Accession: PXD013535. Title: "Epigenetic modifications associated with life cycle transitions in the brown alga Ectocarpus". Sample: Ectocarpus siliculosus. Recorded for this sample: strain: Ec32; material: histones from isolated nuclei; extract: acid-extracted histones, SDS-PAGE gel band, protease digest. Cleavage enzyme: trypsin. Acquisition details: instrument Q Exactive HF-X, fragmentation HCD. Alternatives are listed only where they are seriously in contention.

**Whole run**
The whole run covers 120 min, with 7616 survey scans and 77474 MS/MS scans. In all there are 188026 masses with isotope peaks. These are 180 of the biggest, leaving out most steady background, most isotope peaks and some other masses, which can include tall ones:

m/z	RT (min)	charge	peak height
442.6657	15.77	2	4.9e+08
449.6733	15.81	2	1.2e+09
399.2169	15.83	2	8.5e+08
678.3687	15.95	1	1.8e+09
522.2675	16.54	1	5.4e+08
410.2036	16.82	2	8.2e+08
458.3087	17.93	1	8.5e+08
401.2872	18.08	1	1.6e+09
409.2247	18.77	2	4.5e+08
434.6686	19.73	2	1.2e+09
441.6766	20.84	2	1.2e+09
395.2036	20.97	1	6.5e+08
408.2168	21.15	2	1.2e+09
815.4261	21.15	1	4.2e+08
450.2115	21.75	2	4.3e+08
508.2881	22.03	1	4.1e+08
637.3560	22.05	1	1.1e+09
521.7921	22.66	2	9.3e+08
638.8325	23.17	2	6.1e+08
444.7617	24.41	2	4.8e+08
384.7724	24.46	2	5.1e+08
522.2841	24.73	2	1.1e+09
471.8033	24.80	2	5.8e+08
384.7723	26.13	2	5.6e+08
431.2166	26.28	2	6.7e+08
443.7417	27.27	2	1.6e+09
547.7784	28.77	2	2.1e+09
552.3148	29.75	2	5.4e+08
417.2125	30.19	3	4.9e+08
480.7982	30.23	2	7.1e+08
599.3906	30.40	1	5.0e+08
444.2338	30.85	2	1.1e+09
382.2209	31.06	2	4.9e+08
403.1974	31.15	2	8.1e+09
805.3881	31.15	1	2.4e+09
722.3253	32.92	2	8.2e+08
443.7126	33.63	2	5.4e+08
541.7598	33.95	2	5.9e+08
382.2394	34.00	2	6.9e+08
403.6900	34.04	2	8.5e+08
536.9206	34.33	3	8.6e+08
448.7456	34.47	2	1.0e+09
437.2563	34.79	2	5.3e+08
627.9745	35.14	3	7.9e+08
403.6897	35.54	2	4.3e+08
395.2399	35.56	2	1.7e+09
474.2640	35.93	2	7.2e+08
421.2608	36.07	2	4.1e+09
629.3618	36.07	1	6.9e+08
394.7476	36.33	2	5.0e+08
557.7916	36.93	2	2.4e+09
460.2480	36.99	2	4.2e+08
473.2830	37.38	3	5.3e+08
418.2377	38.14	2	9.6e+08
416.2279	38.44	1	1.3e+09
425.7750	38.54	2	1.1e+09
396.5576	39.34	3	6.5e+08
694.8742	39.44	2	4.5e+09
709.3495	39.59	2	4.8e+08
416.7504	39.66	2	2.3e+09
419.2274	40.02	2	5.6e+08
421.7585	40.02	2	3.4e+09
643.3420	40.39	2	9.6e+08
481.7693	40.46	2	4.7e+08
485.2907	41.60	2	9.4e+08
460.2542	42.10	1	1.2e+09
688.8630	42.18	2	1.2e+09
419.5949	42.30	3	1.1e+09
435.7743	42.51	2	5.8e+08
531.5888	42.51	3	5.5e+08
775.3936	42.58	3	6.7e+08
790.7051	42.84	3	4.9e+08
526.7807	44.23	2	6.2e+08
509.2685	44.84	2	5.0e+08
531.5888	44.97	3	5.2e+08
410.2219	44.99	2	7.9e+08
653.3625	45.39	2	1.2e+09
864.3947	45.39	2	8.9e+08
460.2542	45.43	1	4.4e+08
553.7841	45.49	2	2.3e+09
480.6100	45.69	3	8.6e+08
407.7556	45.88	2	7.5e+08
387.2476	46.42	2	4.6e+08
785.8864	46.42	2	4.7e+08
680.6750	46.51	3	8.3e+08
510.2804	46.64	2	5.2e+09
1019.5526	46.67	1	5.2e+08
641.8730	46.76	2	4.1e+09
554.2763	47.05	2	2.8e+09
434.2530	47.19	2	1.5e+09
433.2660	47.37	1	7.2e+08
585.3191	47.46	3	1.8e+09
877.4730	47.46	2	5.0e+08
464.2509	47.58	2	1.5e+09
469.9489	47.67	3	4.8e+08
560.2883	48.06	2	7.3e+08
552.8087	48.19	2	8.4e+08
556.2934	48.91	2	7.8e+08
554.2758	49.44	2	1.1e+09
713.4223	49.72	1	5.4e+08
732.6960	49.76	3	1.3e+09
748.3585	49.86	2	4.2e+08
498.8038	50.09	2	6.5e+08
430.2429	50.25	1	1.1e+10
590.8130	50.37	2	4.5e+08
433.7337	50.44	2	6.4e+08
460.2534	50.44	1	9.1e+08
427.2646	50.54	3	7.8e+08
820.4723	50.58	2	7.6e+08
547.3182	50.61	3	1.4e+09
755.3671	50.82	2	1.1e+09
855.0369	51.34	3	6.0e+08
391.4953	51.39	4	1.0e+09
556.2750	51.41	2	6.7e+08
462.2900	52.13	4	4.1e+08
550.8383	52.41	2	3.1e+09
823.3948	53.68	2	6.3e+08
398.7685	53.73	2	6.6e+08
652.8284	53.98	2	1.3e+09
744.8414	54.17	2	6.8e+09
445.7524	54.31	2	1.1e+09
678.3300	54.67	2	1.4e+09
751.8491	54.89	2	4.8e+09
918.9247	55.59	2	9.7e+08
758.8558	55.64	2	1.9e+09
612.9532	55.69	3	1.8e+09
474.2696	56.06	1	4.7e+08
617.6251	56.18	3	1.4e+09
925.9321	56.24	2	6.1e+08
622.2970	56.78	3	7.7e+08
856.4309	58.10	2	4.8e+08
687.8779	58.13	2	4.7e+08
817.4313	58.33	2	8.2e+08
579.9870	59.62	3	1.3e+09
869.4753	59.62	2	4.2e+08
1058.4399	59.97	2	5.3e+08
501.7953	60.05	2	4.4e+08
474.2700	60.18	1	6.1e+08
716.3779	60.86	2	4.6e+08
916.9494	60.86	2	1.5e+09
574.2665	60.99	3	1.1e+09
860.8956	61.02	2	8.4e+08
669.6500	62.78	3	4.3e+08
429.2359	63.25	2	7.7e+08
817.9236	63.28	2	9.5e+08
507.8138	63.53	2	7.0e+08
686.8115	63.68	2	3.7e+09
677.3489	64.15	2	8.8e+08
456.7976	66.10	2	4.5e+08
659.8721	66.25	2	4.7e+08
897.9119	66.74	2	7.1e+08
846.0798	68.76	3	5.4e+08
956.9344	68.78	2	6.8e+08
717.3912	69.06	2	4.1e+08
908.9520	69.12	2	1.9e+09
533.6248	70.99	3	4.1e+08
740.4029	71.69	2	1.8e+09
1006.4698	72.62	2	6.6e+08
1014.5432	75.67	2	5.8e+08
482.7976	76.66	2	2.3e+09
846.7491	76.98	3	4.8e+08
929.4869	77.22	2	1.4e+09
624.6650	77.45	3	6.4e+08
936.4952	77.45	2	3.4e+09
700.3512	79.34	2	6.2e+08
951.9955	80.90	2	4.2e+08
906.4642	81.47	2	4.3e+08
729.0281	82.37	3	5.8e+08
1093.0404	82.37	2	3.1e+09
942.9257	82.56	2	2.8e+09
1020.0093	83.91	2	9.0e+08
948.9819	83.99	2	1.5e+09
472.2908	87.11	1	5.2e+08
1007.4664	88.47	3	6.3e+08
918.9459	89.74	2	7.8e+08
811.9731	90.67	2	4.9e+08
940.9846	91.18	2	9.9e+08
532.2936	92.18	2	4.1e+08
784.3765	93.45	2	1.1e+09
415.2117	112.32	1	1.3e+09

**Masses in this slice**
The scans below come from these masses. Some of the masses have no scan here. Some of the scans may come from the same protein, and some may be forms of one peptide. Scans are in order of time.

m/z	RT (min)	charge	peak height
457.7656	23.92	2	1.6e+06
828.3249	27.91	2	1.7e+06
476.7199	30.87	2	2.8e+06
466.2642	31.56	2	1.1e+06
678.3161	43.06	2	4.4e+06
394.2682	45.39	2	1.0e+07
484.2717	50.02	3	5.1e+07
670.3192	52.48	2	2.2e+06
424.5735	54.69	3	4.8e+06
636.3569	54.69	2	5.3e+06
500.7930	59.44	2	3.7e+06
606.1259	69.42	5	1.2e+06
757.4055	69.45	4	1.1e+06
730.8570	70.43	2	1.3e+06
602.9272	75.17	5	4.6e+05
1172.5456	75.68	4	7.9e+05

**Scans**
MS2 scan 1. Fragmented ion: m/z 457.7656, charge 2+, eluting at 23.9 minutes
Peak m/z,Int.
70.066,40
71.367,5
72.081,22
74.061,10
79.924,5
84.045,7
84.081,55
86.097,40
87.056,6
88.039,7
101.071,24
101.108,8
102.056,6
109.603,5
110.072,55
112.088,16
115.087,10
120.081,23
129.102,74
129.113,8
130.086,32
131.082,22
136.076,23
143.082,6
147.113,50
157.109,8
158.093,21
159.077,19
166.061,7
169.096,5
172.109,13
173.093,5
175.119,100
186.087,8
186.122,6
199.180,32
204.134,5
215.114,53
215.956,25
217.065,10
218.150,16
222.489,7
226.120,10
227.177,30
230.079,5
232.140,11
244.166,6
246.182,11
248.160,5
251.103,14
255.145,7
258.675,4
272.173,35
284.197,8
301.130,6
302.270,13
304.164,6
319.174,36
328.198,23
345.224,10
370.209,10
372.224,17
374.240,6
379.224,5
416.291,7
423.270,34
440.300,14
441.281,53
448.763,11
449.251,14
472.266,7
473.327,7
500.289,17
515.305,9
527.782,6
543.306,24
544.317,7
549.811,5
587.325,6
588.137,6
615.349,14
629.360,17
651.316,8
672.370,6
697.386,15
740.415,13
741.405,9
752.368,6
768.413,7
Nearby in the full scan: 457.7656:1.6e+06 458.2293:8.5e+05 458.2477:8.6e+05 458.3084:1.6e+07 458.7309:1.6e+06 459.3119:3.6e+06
Matches:
- RMLAAPGAK [tentative, 45%]
Fragment matches: immonium P (70.066), immonium K-NH3 (84.081), immonium L/I (86.097), immonium K (101.108), immonium R-NH3 (112.088), y1-H2O (129.102), a1 (129.113), y1-NH3 (130.086), y1 (147.113), y2 (218.150), y4 (372.224), parent-H2O++ (448.763), parent-NH3++ (449.251), b4 (472.266), b5 (543.306), b7 (697.386), y8-NH3 (741.405), b8 (768.413)

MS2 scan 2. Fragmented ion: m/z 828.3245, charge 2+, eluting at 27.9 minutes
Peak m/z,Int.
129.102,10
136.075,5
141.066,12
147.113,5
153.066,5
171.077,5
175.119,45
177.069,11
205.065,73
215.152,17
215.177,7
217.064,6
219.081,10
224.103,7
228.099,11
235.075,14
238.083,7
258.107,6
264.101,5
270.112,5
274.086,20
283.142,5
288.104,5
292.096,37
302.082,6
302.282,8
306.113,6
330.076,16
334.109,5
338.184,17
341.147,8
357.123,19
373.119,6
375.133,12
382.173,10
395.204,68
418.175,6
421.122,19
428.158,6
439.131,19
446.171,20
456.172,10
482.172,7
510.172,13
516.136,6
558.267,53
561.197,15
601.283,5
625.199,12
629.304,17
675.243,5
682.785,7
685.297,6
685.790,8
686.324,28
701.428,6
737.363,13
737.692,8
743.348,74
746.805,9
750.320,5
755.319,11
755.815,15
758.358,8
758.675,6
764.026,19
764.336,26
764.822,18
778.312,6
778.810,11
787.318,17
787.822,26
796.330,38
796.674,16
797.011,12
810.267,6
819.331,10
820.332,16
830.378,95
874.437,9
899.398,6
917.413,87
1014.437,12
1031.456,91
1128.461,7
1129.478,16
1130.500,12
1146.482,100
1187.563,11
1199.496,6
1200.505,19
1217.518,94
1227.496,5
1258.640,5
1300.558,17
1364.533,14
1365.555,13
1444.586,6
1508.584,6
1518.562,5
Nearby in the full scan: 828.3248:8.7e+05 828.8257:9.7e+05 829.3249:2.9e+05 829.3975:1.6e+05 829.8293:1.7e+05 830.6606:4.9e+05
Matches:
- M(ox)GSM(ox)ADNSSGGAYGYR [confident, 99%]
Fragment matches: immonium Y (136.075), b2-CH4SO (141.066), y1 (175.119), a2 (177.069), b2 (205.065), int. SM(ox)-H2O (217.064), int. M(ox)A (219.081), b3-CH4SO (228.099), int. SM(ox) (235.075), a3 (264.101), b3-H2O (274.086), b3 (292.096), int. SM(ox)A (306.113), int. M(ox)AD (334.109), y2 (338.184), b4-CH4SO (375.133), y3 (395.204), b4-H2O (421.122), b4 (439.131), b5-CH4SO (446.171), a5 (482.172), b5 (510.172), y4 (558.267), b6-CH4SO (561.197), b6 (625.199), y5 (629.304), b7-CH4SO (675.243), y13++ (682.785), y6 (686.324), y7 (743.348), parent-CH4SO++ (796.330), y8 (830.378), y9-H2O (899.398), y9 (917.413), y10-NH3 (1014.437), y10 (1031.456), y11-H2O (1128.461), y11 (1146.482), y12 (1217.518), y13-CH4SO (1300.558)

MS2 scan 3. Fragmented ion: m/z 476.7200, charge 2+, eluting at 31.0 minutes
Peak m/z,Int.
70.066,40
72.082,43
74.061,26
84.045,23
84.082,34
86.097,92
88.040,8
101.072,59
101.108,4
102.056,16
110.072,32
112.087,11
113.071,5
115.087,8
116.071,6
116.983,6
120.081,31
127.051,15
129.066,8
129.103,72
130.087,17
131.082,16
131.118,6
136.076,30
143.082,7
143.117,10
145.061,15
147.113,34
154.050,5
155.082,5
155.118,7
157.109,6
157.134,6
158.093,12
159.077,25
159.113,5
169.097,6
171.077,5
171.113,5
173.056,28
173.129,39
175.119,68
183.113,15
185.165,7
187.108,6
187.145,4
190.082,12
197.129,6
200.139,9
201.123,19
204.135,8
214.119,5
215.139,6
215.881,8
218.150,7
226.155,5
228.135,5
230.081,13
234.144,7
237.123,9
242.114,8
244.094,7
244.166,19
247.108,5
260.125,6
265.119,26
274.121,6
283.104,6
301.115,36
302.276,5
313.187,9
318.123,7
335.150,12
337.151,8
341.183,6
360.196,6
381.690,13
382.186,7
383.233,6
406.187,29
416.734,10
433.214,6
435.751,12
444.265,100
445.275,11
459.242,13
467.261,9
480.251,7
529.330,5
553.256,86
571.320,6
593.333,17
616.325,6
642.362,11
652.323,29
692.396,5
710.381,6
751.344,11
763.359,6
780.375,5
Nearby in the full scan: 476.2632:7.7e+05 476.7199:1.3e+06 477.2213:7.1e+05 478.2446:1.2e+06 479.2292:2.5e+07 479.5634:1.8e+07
Matches:
- GDQVFAC(cam)R [confident, 99%]
Fragment matches: immonium V (72.082), immonium Q-NH3 (84.045), immonium D (88.040), immonium Q (101.072), immonium R-NH3 (112.087), immonium F (120.081), a2 (145.061), y1-H2O (157.109), y1-NH3 (158.093), b2 (173.056), y1 (175.119), b3-H2O (283.104), b3 (301.115), y2-NH3 (318.123), y2 (335.150), y6-NH3++ (382.186), y3 (406.187), y4 (553.256), y5 (652.323), y6-NH3 (763.359), y6 (780.375)

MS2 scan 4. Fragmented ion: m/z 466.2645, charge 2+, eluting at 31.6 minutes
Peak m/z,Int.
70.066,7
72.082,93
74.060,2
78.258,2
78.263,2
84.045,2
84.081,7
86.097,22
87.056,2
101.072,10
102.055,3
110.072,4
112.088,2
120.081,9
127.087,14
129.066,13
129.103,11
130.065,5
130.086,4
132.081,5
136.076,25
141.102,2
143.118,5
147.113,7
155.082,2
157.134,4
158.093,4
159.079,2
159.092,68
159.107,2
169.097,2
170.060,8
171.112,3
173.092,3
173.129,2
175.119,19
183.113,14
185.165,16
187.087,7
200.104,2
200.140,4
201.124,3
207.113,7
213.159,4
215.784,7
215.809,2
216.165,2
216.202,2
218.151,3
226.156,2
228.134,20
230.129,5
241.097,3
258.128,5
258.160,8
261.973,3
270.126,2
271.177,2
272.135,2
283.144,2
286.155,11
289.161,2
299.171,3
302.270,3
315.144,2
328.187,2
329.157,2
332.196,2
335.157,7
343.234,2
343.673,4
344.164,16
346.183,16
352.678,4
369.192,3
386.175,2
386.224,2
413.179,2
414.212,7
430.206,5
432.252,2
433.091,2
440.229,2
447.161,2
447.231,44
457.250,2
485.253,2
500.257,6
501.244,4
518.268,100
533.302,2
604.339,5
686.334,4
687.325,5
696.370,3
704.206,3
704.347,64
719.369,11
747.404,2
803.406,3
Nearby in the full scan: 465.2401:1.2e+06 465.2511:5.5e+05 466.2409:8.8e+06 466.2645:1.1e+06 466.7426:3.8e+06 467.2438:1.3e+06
Matches:
- VLDATGTVR [tentative, 50%]
Fragment matches: immonium V (72.082), immonium T (74.060), immonium L/I (86.097), immonium R-NH3 (112.088), y1-NH3 (158.093), y1 (175.119), a2 (185.165), b2 (213.159), b3 (328.187), y4 (432.252), y5 (533.302), y6 (604.339), y7 (719.369)
Apparently also in the isolation window: GAVWATGNR, 2+, precursor 466.24. Ions: b2 (129.066), b3 (228.134), y2 (289.161), y3 (346.183), b4 (414.212), y4 (447.231), b5 (485.253), y5 (518.268), y6 (704.347)

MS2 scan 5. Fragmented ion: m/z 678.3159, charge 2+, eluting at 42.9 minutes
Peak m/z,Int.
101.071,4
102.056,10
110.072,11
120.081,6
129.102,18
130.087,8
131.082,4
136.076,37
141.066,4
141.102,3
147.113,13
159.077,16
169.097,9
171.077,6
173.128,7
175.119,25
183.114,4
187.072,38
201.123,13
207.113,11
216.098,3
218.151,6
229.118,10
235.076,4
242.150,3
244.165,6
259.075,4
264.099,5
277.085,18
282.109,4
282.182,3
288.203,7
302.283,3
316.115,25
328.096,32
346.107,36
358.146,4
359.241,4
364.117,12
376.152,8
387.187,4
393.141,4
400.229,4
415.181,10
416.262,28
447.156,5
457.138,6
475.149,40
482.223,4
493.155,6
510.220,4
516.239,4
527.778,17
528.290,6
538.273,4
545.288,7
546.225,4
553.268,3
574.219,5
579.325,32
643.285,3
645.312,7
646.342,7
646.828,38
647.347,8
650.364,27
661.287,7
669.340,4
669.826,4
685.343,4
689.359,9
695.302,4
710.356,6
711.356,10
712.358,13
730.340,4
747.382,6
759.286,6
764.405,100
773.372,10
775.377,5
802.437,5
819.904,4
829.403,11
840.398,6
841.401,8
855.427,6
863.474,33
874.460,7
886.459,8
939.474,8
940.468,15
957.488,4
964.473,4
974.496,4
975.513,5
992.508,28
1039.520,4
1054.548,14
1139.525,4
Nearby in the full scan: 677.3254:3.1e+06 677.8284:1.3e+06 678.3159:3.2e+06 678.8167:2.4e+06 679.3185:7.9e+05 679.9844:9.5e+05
Matches:
- ESM(ox)EVNAYGALR [confident, 98%]
Fragment matches: a1 (102.056), immonium Y (136.076), y1 (175.119), int. EV-CO (201.123), int. EV (229.118), int. SM(ox) (235.076), int. GAL (242.150), int. M(ox)E-H2O (259.075), int. M(ox)E (277.085), y2 (288.203), b3-H2O (346.107), int. M(ox)EV-H2O (358.146), y3 (359.241), b3 (364.117), int. M(ox)EV (376.152), y4 (416.262), b4-H2O (475.149), b4 (493.155), b5-H2O (574.219), y5 (579.325), y6 (650.364), y7-NH3 (747.382), y7 (764.405), y8 (863.474), y9 (992.508)

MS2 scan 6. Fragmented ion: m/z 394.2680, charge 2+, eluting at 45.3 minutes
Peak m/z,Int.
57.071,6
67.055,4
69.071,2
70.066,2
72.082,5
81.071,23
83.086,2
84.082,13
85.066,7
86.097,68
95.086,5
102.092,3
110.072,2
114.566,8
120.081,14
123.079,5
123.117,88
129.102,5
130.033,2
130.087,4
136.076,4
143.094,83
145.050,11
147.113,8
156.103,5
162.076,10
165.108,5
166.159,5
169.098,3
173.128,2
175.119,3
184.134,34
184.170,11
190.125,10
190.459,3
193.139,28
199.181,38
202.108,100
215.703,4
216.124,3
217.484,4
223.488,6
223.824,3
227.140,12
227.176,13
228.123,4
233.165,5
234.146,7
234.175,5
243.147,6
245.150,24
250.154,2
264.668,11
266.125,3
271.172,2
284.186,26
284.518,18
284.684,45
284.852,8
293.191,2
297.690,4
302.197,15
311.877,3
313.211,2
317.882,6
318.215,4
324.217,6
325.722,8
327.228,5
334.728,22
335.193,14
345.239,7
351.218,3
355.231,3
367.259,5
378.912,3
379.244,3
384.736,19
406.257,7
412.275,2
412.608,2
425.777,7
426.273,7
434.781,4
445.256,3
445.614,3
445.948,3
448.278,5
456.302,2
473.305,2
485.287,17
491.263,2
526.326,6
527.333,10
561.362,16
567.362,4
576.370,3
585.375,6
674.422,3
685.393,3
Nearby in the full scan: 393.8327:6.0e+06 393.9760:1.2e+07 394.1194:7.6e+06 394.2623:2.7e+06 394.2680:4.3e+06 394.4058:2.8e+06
Matches:
- IILITSK [leaning, 70%]
Fragment matches: immonium K-NH3 (84.082), immonium L/I (86.097), y1-H2O (129.102), y1-NH3 (130.087), y1 (147.113), a2 (199.181), b2 (227.176), y2 (234.146), y3 (335.193), y4 (448.278), y5 (561.362)

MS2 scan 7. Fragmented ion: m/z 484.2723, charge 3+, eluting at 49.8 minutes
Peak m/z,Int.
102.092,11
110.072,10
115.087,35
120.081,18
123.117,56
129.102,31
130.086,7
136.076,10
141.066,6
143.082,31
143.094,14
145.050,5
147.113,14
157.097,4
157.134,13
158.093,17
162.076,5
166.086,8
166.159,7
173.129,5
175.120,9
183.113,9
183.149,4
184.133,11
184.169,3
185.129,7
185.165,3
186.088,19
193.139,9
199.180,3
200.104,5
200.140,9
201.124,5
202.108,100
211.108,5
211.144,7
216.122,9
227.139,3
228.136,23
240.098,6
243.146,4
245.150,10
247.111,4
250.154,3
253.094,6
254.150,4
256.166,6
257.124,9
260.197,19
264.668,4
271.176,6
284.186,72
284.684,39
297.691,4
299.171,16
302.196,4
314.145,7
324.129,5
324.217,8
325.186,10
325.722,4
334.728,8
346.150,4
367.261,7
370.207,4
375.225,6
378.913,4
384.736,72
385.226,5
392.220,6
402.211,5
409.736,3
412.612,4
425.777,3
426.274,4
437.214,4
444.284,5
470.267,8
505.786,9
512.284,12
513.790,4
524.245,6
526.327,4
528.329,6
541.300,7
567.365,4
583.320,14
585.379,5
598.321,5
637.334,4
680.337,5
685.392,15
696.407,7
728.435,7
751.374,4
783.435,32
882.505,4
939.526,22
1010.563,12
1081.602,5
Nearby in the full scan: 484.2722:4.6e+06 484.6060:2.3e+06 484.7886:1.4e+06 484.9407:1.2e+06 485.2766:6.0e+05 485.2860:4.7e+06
Matches:
- AALNAAGVSLAHDLK [confident, 99%]
Fragment matches: immonium H (110.072), a2 (115.087), y1-H2O (129.102), y1-NH3 (130.086), b2 (143.082), y1 (147.113), int. AAG (200.104), int. AGV (228.136), b3 (256.166), int. NAA (257.124), y2 (260.197), int. ALN (299.171), int. NAAG (314.145), int. AHD (324.129), b4 (370.207), y3 (375.225), y7++ (392.220), int. LAHD (437.214), y9++ (470.267), y10++ (505.786), b6 (512.284), y11++ (541.300), y5 (583.320), y12++ (598.321), y6 (696.407), y7 (783.435), y8 (882.505), b11 (939.526), y10 (1010.563), y11 (1081.602)

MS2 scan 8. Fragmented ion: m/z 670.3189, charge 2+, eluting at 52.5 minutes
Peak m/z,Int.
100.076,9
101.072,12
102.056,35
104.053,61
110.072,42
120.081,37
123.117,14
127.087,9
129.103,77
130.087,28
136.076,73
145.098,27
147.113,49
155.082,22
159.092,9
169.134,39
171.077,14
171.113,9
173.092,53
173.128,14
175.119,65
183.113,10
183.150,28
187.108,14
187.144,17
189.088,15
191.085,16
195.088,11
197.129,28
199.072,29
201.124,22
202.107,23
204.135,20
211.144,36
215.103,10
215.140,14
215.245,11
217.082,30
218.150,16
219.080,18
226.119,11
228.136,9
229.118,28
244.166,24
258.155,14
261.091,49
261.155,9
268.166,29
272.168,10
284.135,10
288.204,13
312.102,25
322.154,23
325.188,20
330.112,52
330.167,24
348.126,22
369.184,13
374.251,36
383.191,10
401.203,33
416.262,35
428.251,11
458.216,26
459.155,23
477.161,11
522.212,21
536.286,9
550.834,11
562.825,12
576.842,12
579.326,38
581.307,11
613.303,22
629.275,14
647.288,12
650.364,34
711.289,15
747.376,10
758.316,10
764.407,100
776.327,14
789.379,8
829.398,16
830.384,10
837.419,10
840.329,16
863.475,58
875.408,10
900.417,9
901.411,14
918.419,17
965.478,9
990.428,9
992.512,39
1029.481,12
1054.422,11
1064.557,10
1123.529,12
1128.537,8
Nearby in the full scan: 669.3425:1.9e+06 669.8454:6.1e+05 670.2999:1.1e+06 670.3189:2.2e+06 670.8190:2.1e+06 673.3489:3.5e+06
Compared with scan 5, this peptide measures about 15.99 Da lighter. Shared peaks include that scan's y1, y2, y4, y5, y6, y7, y8 and y9. Moved by the same mass: scan 5's b3 to 348.126.
Matches:
- ESMEVNAYGALR [confident, 99%]
Fragment matches: a1 (102.056), immonium M (104.053), immonium Y (136.076), y1 (175.119), a2 (189.088), b2-H2O (199.072), b2 (217.082), y2 (288.204), b3-H2O (330.112), b3 (348.126), y4 (416.262), b4-H2O (459.155), y5 (579.326), y6 (650.364), y7-NH3 (747.376), y7 (764.407), y8 (863.475), y9 (992.512)

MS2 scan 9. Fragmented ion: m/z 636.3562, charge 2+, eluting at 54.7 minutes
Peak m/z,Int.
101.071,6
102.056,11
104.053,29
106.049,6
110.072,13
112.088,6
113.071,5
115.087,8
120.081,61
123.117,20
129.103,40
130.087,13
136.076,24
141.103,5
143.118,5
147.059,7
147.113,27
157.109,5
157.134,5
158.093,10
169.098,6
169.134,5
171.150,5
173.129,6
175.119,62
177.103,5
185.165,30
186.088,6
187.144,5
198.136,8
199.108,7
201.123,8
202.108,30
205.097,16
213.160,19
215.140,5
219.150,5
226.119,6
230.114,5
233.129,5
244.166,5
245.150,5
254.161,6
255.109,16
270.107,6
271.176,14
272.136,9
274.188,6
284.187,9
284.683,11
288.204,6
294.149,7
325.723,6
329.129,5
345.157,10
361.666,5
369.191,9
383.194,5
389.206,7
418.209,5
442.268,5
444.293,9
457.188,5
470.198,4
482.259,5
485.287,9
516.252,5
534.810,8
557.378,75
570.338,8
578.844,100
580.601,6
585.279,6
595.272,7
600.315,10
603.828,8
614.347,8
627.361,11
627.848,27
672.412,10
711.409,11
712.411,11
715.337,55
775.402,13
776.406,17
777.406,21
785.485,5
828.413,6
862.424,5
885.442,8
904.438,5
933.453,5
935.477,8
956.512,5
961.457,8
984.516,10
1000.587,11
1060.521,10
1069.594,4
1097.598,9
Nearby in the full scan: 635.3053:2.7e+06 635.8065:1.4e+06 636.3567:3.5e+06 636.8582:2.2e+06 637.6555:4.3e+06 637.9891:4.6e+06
Matches:
- DRNTLDIGVLR [confident, 99%]
Fragment matches: immonium R-NH3 (112.088), y1-H2O (157.109), y1-NH3 (158.093), y1 (175.119), b2-NH3 (255.109), y2-NH3 (271.176), b2 (272.136), y2 (288.204), y4 (444.293), b4-NH3 (470.198), int. RNTL (485.287), y5 (557.378), y10-NH3++ (570.338), y10++ (578.844), b5 (600.315), parent-H2O++ (627.361), parent-NH3++ (627.848), y6 (672.412), b6 (715.337), y7 (785.485), b7 (828.413), b8 (885.442), a9 (956.512), b9 (984.516), y9 (1000.587), b10 (1097.598)

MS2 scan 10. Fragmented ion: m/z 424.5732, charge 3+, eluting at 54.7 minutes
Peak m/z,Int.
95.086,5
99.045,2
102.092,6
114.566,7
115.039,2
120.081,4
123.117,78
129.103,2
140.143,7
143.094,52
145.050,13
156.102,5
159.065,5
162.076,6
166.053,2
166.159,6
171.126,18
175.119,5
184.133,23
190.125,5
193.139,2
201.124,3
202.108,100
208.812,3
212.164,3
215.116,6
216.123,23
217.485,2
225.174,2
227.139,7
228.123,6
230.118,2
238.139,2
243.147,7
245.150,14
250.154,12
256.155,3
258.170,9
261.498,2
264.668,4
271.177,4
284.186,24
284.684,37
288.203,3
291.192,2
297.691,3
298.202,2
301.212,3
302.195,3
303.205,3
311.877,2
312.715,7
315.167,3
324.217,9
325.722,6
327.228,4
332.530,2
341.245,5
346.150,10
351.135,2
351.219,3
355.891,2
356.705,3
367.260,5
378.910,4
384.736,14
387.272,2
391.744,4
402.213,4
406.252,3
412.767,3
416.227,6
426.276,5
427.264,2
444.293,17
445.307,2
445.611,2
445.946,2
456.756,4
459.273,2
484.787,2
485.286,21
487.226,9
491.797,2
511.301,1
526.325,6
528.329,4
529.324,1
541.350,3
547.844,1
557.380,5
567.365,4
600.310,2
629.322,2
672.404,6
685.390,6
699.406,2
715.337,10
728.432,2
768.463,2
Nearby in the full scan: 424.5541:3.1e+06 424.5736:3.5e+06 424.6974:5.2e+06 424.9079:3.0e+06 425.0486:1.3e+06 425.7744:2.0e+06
The same neutral mass as scan 9, in a different charge state and at about the same time. Shared peaks include scan 9's b5, b6, y1, y2, y4, y5 and y6.
Matches:
- DRNTLDIGVLR [fairly confident, 90%]
Fragment matches: y1 (175.119), y2-NH3 (271.177), y2 (288.203), y7-NH3++ (384.736), y3 (387.272), y4-NH3 (427.264), y4 (444.293), b4 (487.226), y5 (557.380), b5 (600.310), y6 (672.404), b6 (715.337), y7-NH3 (768.463)

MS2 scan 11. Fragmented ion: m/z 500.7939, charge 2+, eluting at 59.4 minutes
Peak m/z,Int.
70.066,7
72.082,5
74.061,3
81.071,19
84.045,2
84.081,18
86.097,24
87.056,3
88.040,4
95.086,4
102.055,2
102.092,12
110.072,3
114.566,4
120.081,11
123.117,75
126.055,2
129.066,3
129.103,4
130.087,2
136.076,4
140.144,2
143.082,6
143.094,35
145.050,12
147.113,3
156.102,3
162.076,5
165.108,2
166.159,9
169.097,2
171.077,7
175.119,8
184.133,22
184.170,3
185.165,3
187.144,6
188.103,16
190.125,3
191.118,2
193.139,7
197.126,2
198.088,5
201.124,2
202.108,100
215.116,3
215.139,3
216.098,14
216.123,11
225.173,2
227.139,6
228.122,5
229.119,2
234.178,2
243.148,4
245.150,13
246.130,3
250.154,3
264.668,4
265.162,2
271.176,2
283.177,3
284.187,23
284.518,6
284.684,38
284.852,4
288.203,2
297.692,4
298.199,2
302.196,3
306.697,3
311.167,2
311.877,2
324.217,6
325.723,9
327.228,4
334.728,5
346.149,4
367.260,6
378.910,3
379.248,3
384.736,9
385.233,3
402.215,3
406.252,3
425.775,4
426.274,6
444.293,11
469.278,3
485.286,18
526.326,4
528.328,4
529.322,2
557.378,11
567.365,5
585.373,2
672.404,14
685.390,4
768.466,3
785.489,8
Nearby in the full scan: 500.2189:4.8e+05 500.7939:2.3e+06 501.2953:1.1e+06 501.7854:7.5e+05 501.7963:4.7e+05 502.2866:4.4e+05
Against scan 10, this peptide measures about 271.12 Da lighter. The peaks in common include scan 10's y1, y2, y4, y5 and y6. Shifted by that mass: scan 10's b4 to 216.098 (b2 here).
Matches:
- NTLDIGVLR [confident, 99%]
Fragment matches: immonium V (72.082), immonium T (74.061), immonium L/I (86.097), a1 (87.056), immonium D (88.040), y1 (175.119), a2 (188.103), b2-H2O (198.088), b2 (216.098), y2-NH3 (271.176), y2 (288.203), y7-NH3++ (384.736), y4 (444.293), y5 (557.378), y6 (672.404), y7-NH3 (768.466), y7 (785.489)

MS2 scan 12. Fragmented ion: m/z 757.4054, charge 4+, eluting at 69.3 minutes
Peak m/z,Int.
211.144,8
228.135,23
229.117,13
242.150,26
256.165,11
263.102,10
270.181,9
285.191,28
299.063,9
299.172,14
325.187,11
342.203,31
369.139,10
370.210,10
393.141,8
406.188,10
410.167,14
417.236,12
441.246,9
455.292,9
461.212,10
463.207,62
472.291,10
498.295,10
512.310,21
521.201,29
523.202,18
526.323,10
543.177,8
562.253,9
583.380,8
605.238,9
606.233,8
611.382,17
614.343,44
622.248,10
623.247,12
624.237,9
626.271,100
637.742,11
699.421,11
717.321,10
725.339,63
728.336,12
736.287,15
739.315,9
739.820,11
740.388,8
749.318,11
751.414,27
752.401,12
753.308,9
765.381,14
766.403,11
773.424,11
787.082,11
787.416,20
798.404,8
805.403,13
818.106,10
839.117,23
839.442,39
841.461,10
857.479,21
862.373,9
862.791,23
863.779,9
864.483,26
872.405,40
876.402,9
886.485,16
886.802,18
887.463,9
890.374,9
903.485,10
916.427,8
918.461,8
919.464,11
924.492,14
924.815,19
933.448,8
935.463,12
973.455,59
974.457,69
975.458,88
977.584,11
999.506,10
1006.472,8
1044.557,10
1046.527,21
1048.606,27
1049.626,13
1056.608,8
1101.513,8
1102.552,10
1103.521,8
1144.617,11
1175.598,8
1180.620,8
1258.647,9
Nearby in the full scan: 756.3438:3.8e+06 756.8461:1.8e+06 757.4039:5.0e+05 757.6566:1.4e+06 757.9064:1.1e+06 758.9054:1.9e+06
Matches:
- AALNAAGVSLAHDLKGDGM(ox)AVAILHPGWVR [fairly confident, 90%]
Fragment matches: b3 (256.165), b4 (370.210), b5 (441.246), y5 (614.343), y6 (751.414), y22+++ (787.082), y22+++ 13C (787.416), y24+++ (839.117), y25+++ (862.791), y7 (864.483), y26+++ (886.485), b28+++ (918.461), y27+++ (924.492), y8 (977.584), y19++ (1044.557), y9 (1048.606)

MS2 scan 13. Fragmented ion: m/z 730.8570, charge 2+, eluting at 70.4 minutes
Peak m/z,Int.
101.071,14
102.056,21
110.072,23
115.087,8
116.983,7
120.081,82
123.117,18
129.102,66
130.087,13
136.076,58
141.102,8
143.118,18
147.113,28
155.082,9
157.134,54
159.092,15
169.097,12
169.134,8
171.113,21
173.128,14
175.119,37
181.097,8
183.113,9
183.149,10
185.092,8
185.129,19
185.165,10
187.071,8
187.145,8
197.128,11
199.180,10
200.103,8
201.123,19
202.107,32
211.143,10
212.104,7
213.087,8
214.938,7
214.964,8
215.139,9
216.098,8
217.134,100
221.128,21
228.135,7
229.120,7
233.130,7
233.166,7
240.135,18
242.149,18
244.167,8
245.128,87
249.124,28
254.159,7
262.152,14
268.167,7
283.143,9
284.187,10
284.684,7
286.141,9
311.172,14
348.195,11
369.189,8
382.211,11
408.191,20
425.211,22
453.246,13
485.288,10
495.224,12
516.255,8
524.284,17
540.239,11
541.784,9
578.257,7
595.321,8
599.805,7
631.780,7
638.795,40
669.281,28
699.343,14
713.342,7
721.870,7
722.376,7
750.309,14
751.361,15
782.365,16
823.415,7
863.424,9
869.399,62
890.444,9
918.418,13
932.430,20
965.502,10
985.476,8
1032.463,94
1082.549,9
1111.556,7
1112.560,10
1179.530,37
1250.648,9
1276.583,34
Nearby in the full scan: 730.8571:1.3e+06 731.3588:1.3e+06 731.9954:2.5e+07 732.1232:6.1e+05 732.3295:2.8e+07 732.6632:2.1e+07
Matches:
- AIPFYSIEDSYR [confident, 99%]
Fragment matches: immonium E (102.056), immonium F (120.081), immonium Y (136.076), a2 (157.134), y1 (175.119), b2 (185.129), y3-NH3 (408.191), y3 (425.211), int. PFYS (495.224), y4 (540.239), y10++ (638.795), y5 (669.281), y6 (782.365), y7 (869.399), y8 (1032.463), y9 (1179.530), y10 (1276.583)

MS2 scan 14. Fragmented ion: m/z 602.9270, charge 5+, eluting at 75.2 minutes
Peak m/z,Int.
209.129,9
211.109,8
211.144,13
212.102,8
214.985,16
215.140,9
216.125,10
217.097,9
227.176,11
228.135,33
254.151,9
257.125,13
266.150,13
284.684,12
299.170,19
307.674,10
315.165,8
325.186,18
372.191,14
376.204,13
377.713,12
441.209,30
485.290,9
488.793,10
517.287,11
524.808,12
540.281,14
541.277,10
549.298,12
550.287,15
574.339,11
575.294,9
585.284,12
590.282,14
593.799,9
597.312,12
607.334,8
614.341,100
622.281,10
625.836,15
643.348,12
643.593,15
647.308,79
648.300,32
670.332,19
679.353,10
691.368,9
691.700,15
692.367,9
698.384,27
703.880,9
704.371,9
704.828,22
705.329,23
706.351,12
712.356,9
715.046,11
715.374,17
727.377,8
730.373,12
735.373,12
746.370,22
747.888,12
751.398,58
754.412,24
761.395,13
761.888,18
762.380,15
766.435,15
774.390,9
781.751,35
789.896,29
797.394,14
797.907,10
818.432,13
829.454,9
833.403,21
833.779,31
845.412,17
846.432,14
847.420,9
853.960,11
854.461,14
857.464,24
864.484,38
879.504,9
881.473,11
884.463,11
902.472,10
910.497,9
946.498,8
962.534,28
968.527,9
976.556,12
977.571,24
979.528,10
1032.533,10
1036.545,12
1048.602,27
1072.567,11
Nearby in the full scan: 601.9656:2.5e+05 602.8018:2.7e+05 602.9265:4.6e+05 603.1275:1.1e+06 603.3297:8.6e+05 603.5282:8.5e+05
Compared with scan 12, this peptide measures about 15.99 Da lighter. Shared peaks include scan 12's y5, y6, y7, y8 and y9. Shifted by that mass, divided by the ion's charge: scan 12's y19++ to 1036.545, y22+++ to 781.751, y24+++ to 833.779, y25+++ to 857.464.
Matches:
- AALNAAGVSLAHDLKGDGMAVAILHPGWVR [confident, 99%]
Fragment matches: int. AGV (228.135), int. NAA (257.125), int. ALN (299.170), y5++ (307.674), int. AGVS (315.165), y6++ (376.204), y4 (517.287), y9++ (524.808), y10++ (574.339), y5-NH3 (597.312), y17+++ (607.334), y5 (614.341), y19+++ (691.368), y19+++ 13C (691.700), y20+++ (715.046), y20+++ 13C (715.374), y6 (751.398), y14++ (761.395), y22+++ (781.751), y24+++ (833.779), y16++ (853.960), y16++ 13C (854.461), y25+++ (857.464), y7 (864.484), y17++ (910.497), y8 (977.571), y19++ (1036.545), y9 (1048.602)

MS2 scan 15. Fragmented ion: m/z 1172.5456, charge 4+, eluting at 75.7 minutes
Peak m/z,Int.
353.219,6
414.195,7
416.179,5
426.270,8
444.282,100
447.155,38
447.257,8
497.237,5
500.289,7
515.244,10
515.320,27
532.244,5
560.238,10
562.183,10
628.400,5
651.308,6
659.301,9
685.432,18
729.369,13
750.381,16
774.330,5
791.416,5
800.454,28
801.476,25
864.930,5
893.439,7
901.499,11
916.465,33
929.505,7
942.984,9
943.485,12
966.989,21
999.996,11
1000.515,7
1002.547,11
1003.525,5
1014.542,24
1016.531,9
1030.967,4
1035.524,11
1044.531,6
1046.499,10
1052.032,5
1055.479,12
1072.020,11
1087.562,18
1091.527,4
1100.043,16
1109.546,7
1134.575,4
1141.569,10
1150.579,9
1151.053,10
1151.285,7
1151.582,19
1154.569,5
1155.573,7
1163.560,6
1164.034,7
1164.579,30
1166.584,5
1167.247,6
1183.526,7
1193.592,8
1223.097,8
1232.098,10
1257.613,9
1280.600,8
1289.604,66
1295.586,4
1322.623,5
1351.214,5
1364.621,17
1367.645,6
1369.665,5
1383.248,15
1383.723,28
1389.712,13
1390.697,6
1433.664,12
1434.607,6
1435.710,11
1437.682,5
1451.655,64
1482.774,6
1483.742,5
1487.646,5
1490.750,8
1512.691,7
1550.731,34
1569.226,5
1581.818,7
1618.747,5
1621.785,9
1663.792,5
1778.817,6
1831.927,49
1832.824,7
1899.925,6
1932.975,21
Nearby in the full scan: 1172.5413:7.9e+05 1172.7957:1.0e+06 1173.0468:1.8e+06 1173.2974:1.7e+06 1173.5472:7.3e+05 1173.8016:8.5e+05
Matches: no peptide assigned

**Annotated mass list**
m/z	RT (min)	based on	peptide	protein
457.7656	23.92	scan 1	RMLAAPGAK (only a guess)	Short-chain alcohol dehydrogenase-like protein (D7FNL5), if the peptide is right
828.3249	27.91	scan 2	M(ox)GSM(ox)ADNSSGGAYGYR	Short-chain alcohol dehydrogenase-like protein (D7FNL5)
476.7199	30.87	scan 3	GDQVFAC(cam)R	Short-chain alcohol dehydrogenase-like protein (D7FNL5)
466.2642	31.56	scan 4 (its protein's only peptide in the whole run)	VLDATGTVR (uncertain)	Calcineurin-like phosphoesterase (D7FZT9), if the peptide is right (rests on one peptide)
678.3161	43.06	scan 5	ESM(ox)EVNAYGALR	Short-chain alcohol dehydrogenase-like protein (D7FNL5)
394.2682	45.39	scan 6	IILITSK (uncertain)	Short-chain alcohol dehydrogenase-like protein (D7FNL5), if the peptide is right
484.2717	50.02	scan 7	AALNAAGVSLAHDLK	Short-chain alcohol dehydrogenase-like protein (D7FNL5)
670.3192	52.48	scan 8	ESMEVNAYGALR	Short-chain alcohol dehydrogenase-like protein (D7FNL5)
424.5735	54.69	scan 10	DRNTLDIGVLR	Short-chain alcohol dehydrogenase-like protein (D7FNL5)
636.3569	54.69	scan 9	DRNTLDIGVLR	Short-chain alcohol dehydrogenase-like protein (D7FNL5)
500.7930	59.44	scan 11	NTLDIGVLR	Short-chain alcohol dehydrogenase-like protein (D7FNL5)
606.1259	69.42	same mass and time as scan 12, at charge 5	AALNAAGVSLAHDLKGDGM(ox)AVAILHPGWVR	Short-chain alcohol dehydrogenase-like protein (D7FNL5)
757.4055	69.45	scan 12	AALNAAGVSLAHDLKGDGM(ox)AVAILHPGWVR	Short-chain alcohol dehydrogenase-like protein (D7FNL5)
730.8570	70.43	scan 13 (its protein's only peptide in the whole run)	AIPFYSIEDSYR	NDA (rests on one peptide)
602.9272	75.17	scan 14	AALNAAGVSLAHDLKGDGMAVAILHPGWVR	Short-chain alcohol dehydrogenase-like protein (D7FNL5)
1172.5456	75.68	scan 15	unlabelled	-

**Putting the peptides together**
- Scans 2, 3, 5, 7, 8, 9, 10, 11, 12 and 14: 7 peptides of Short-chain alcohol dehydrogenase-like protein (Esi_0018_0108, D7FNL5). These scans cover residues 33-40, 99-121, 146-161 and 165-194 of its 238 residues. Scans 1 and 6 may belong here too.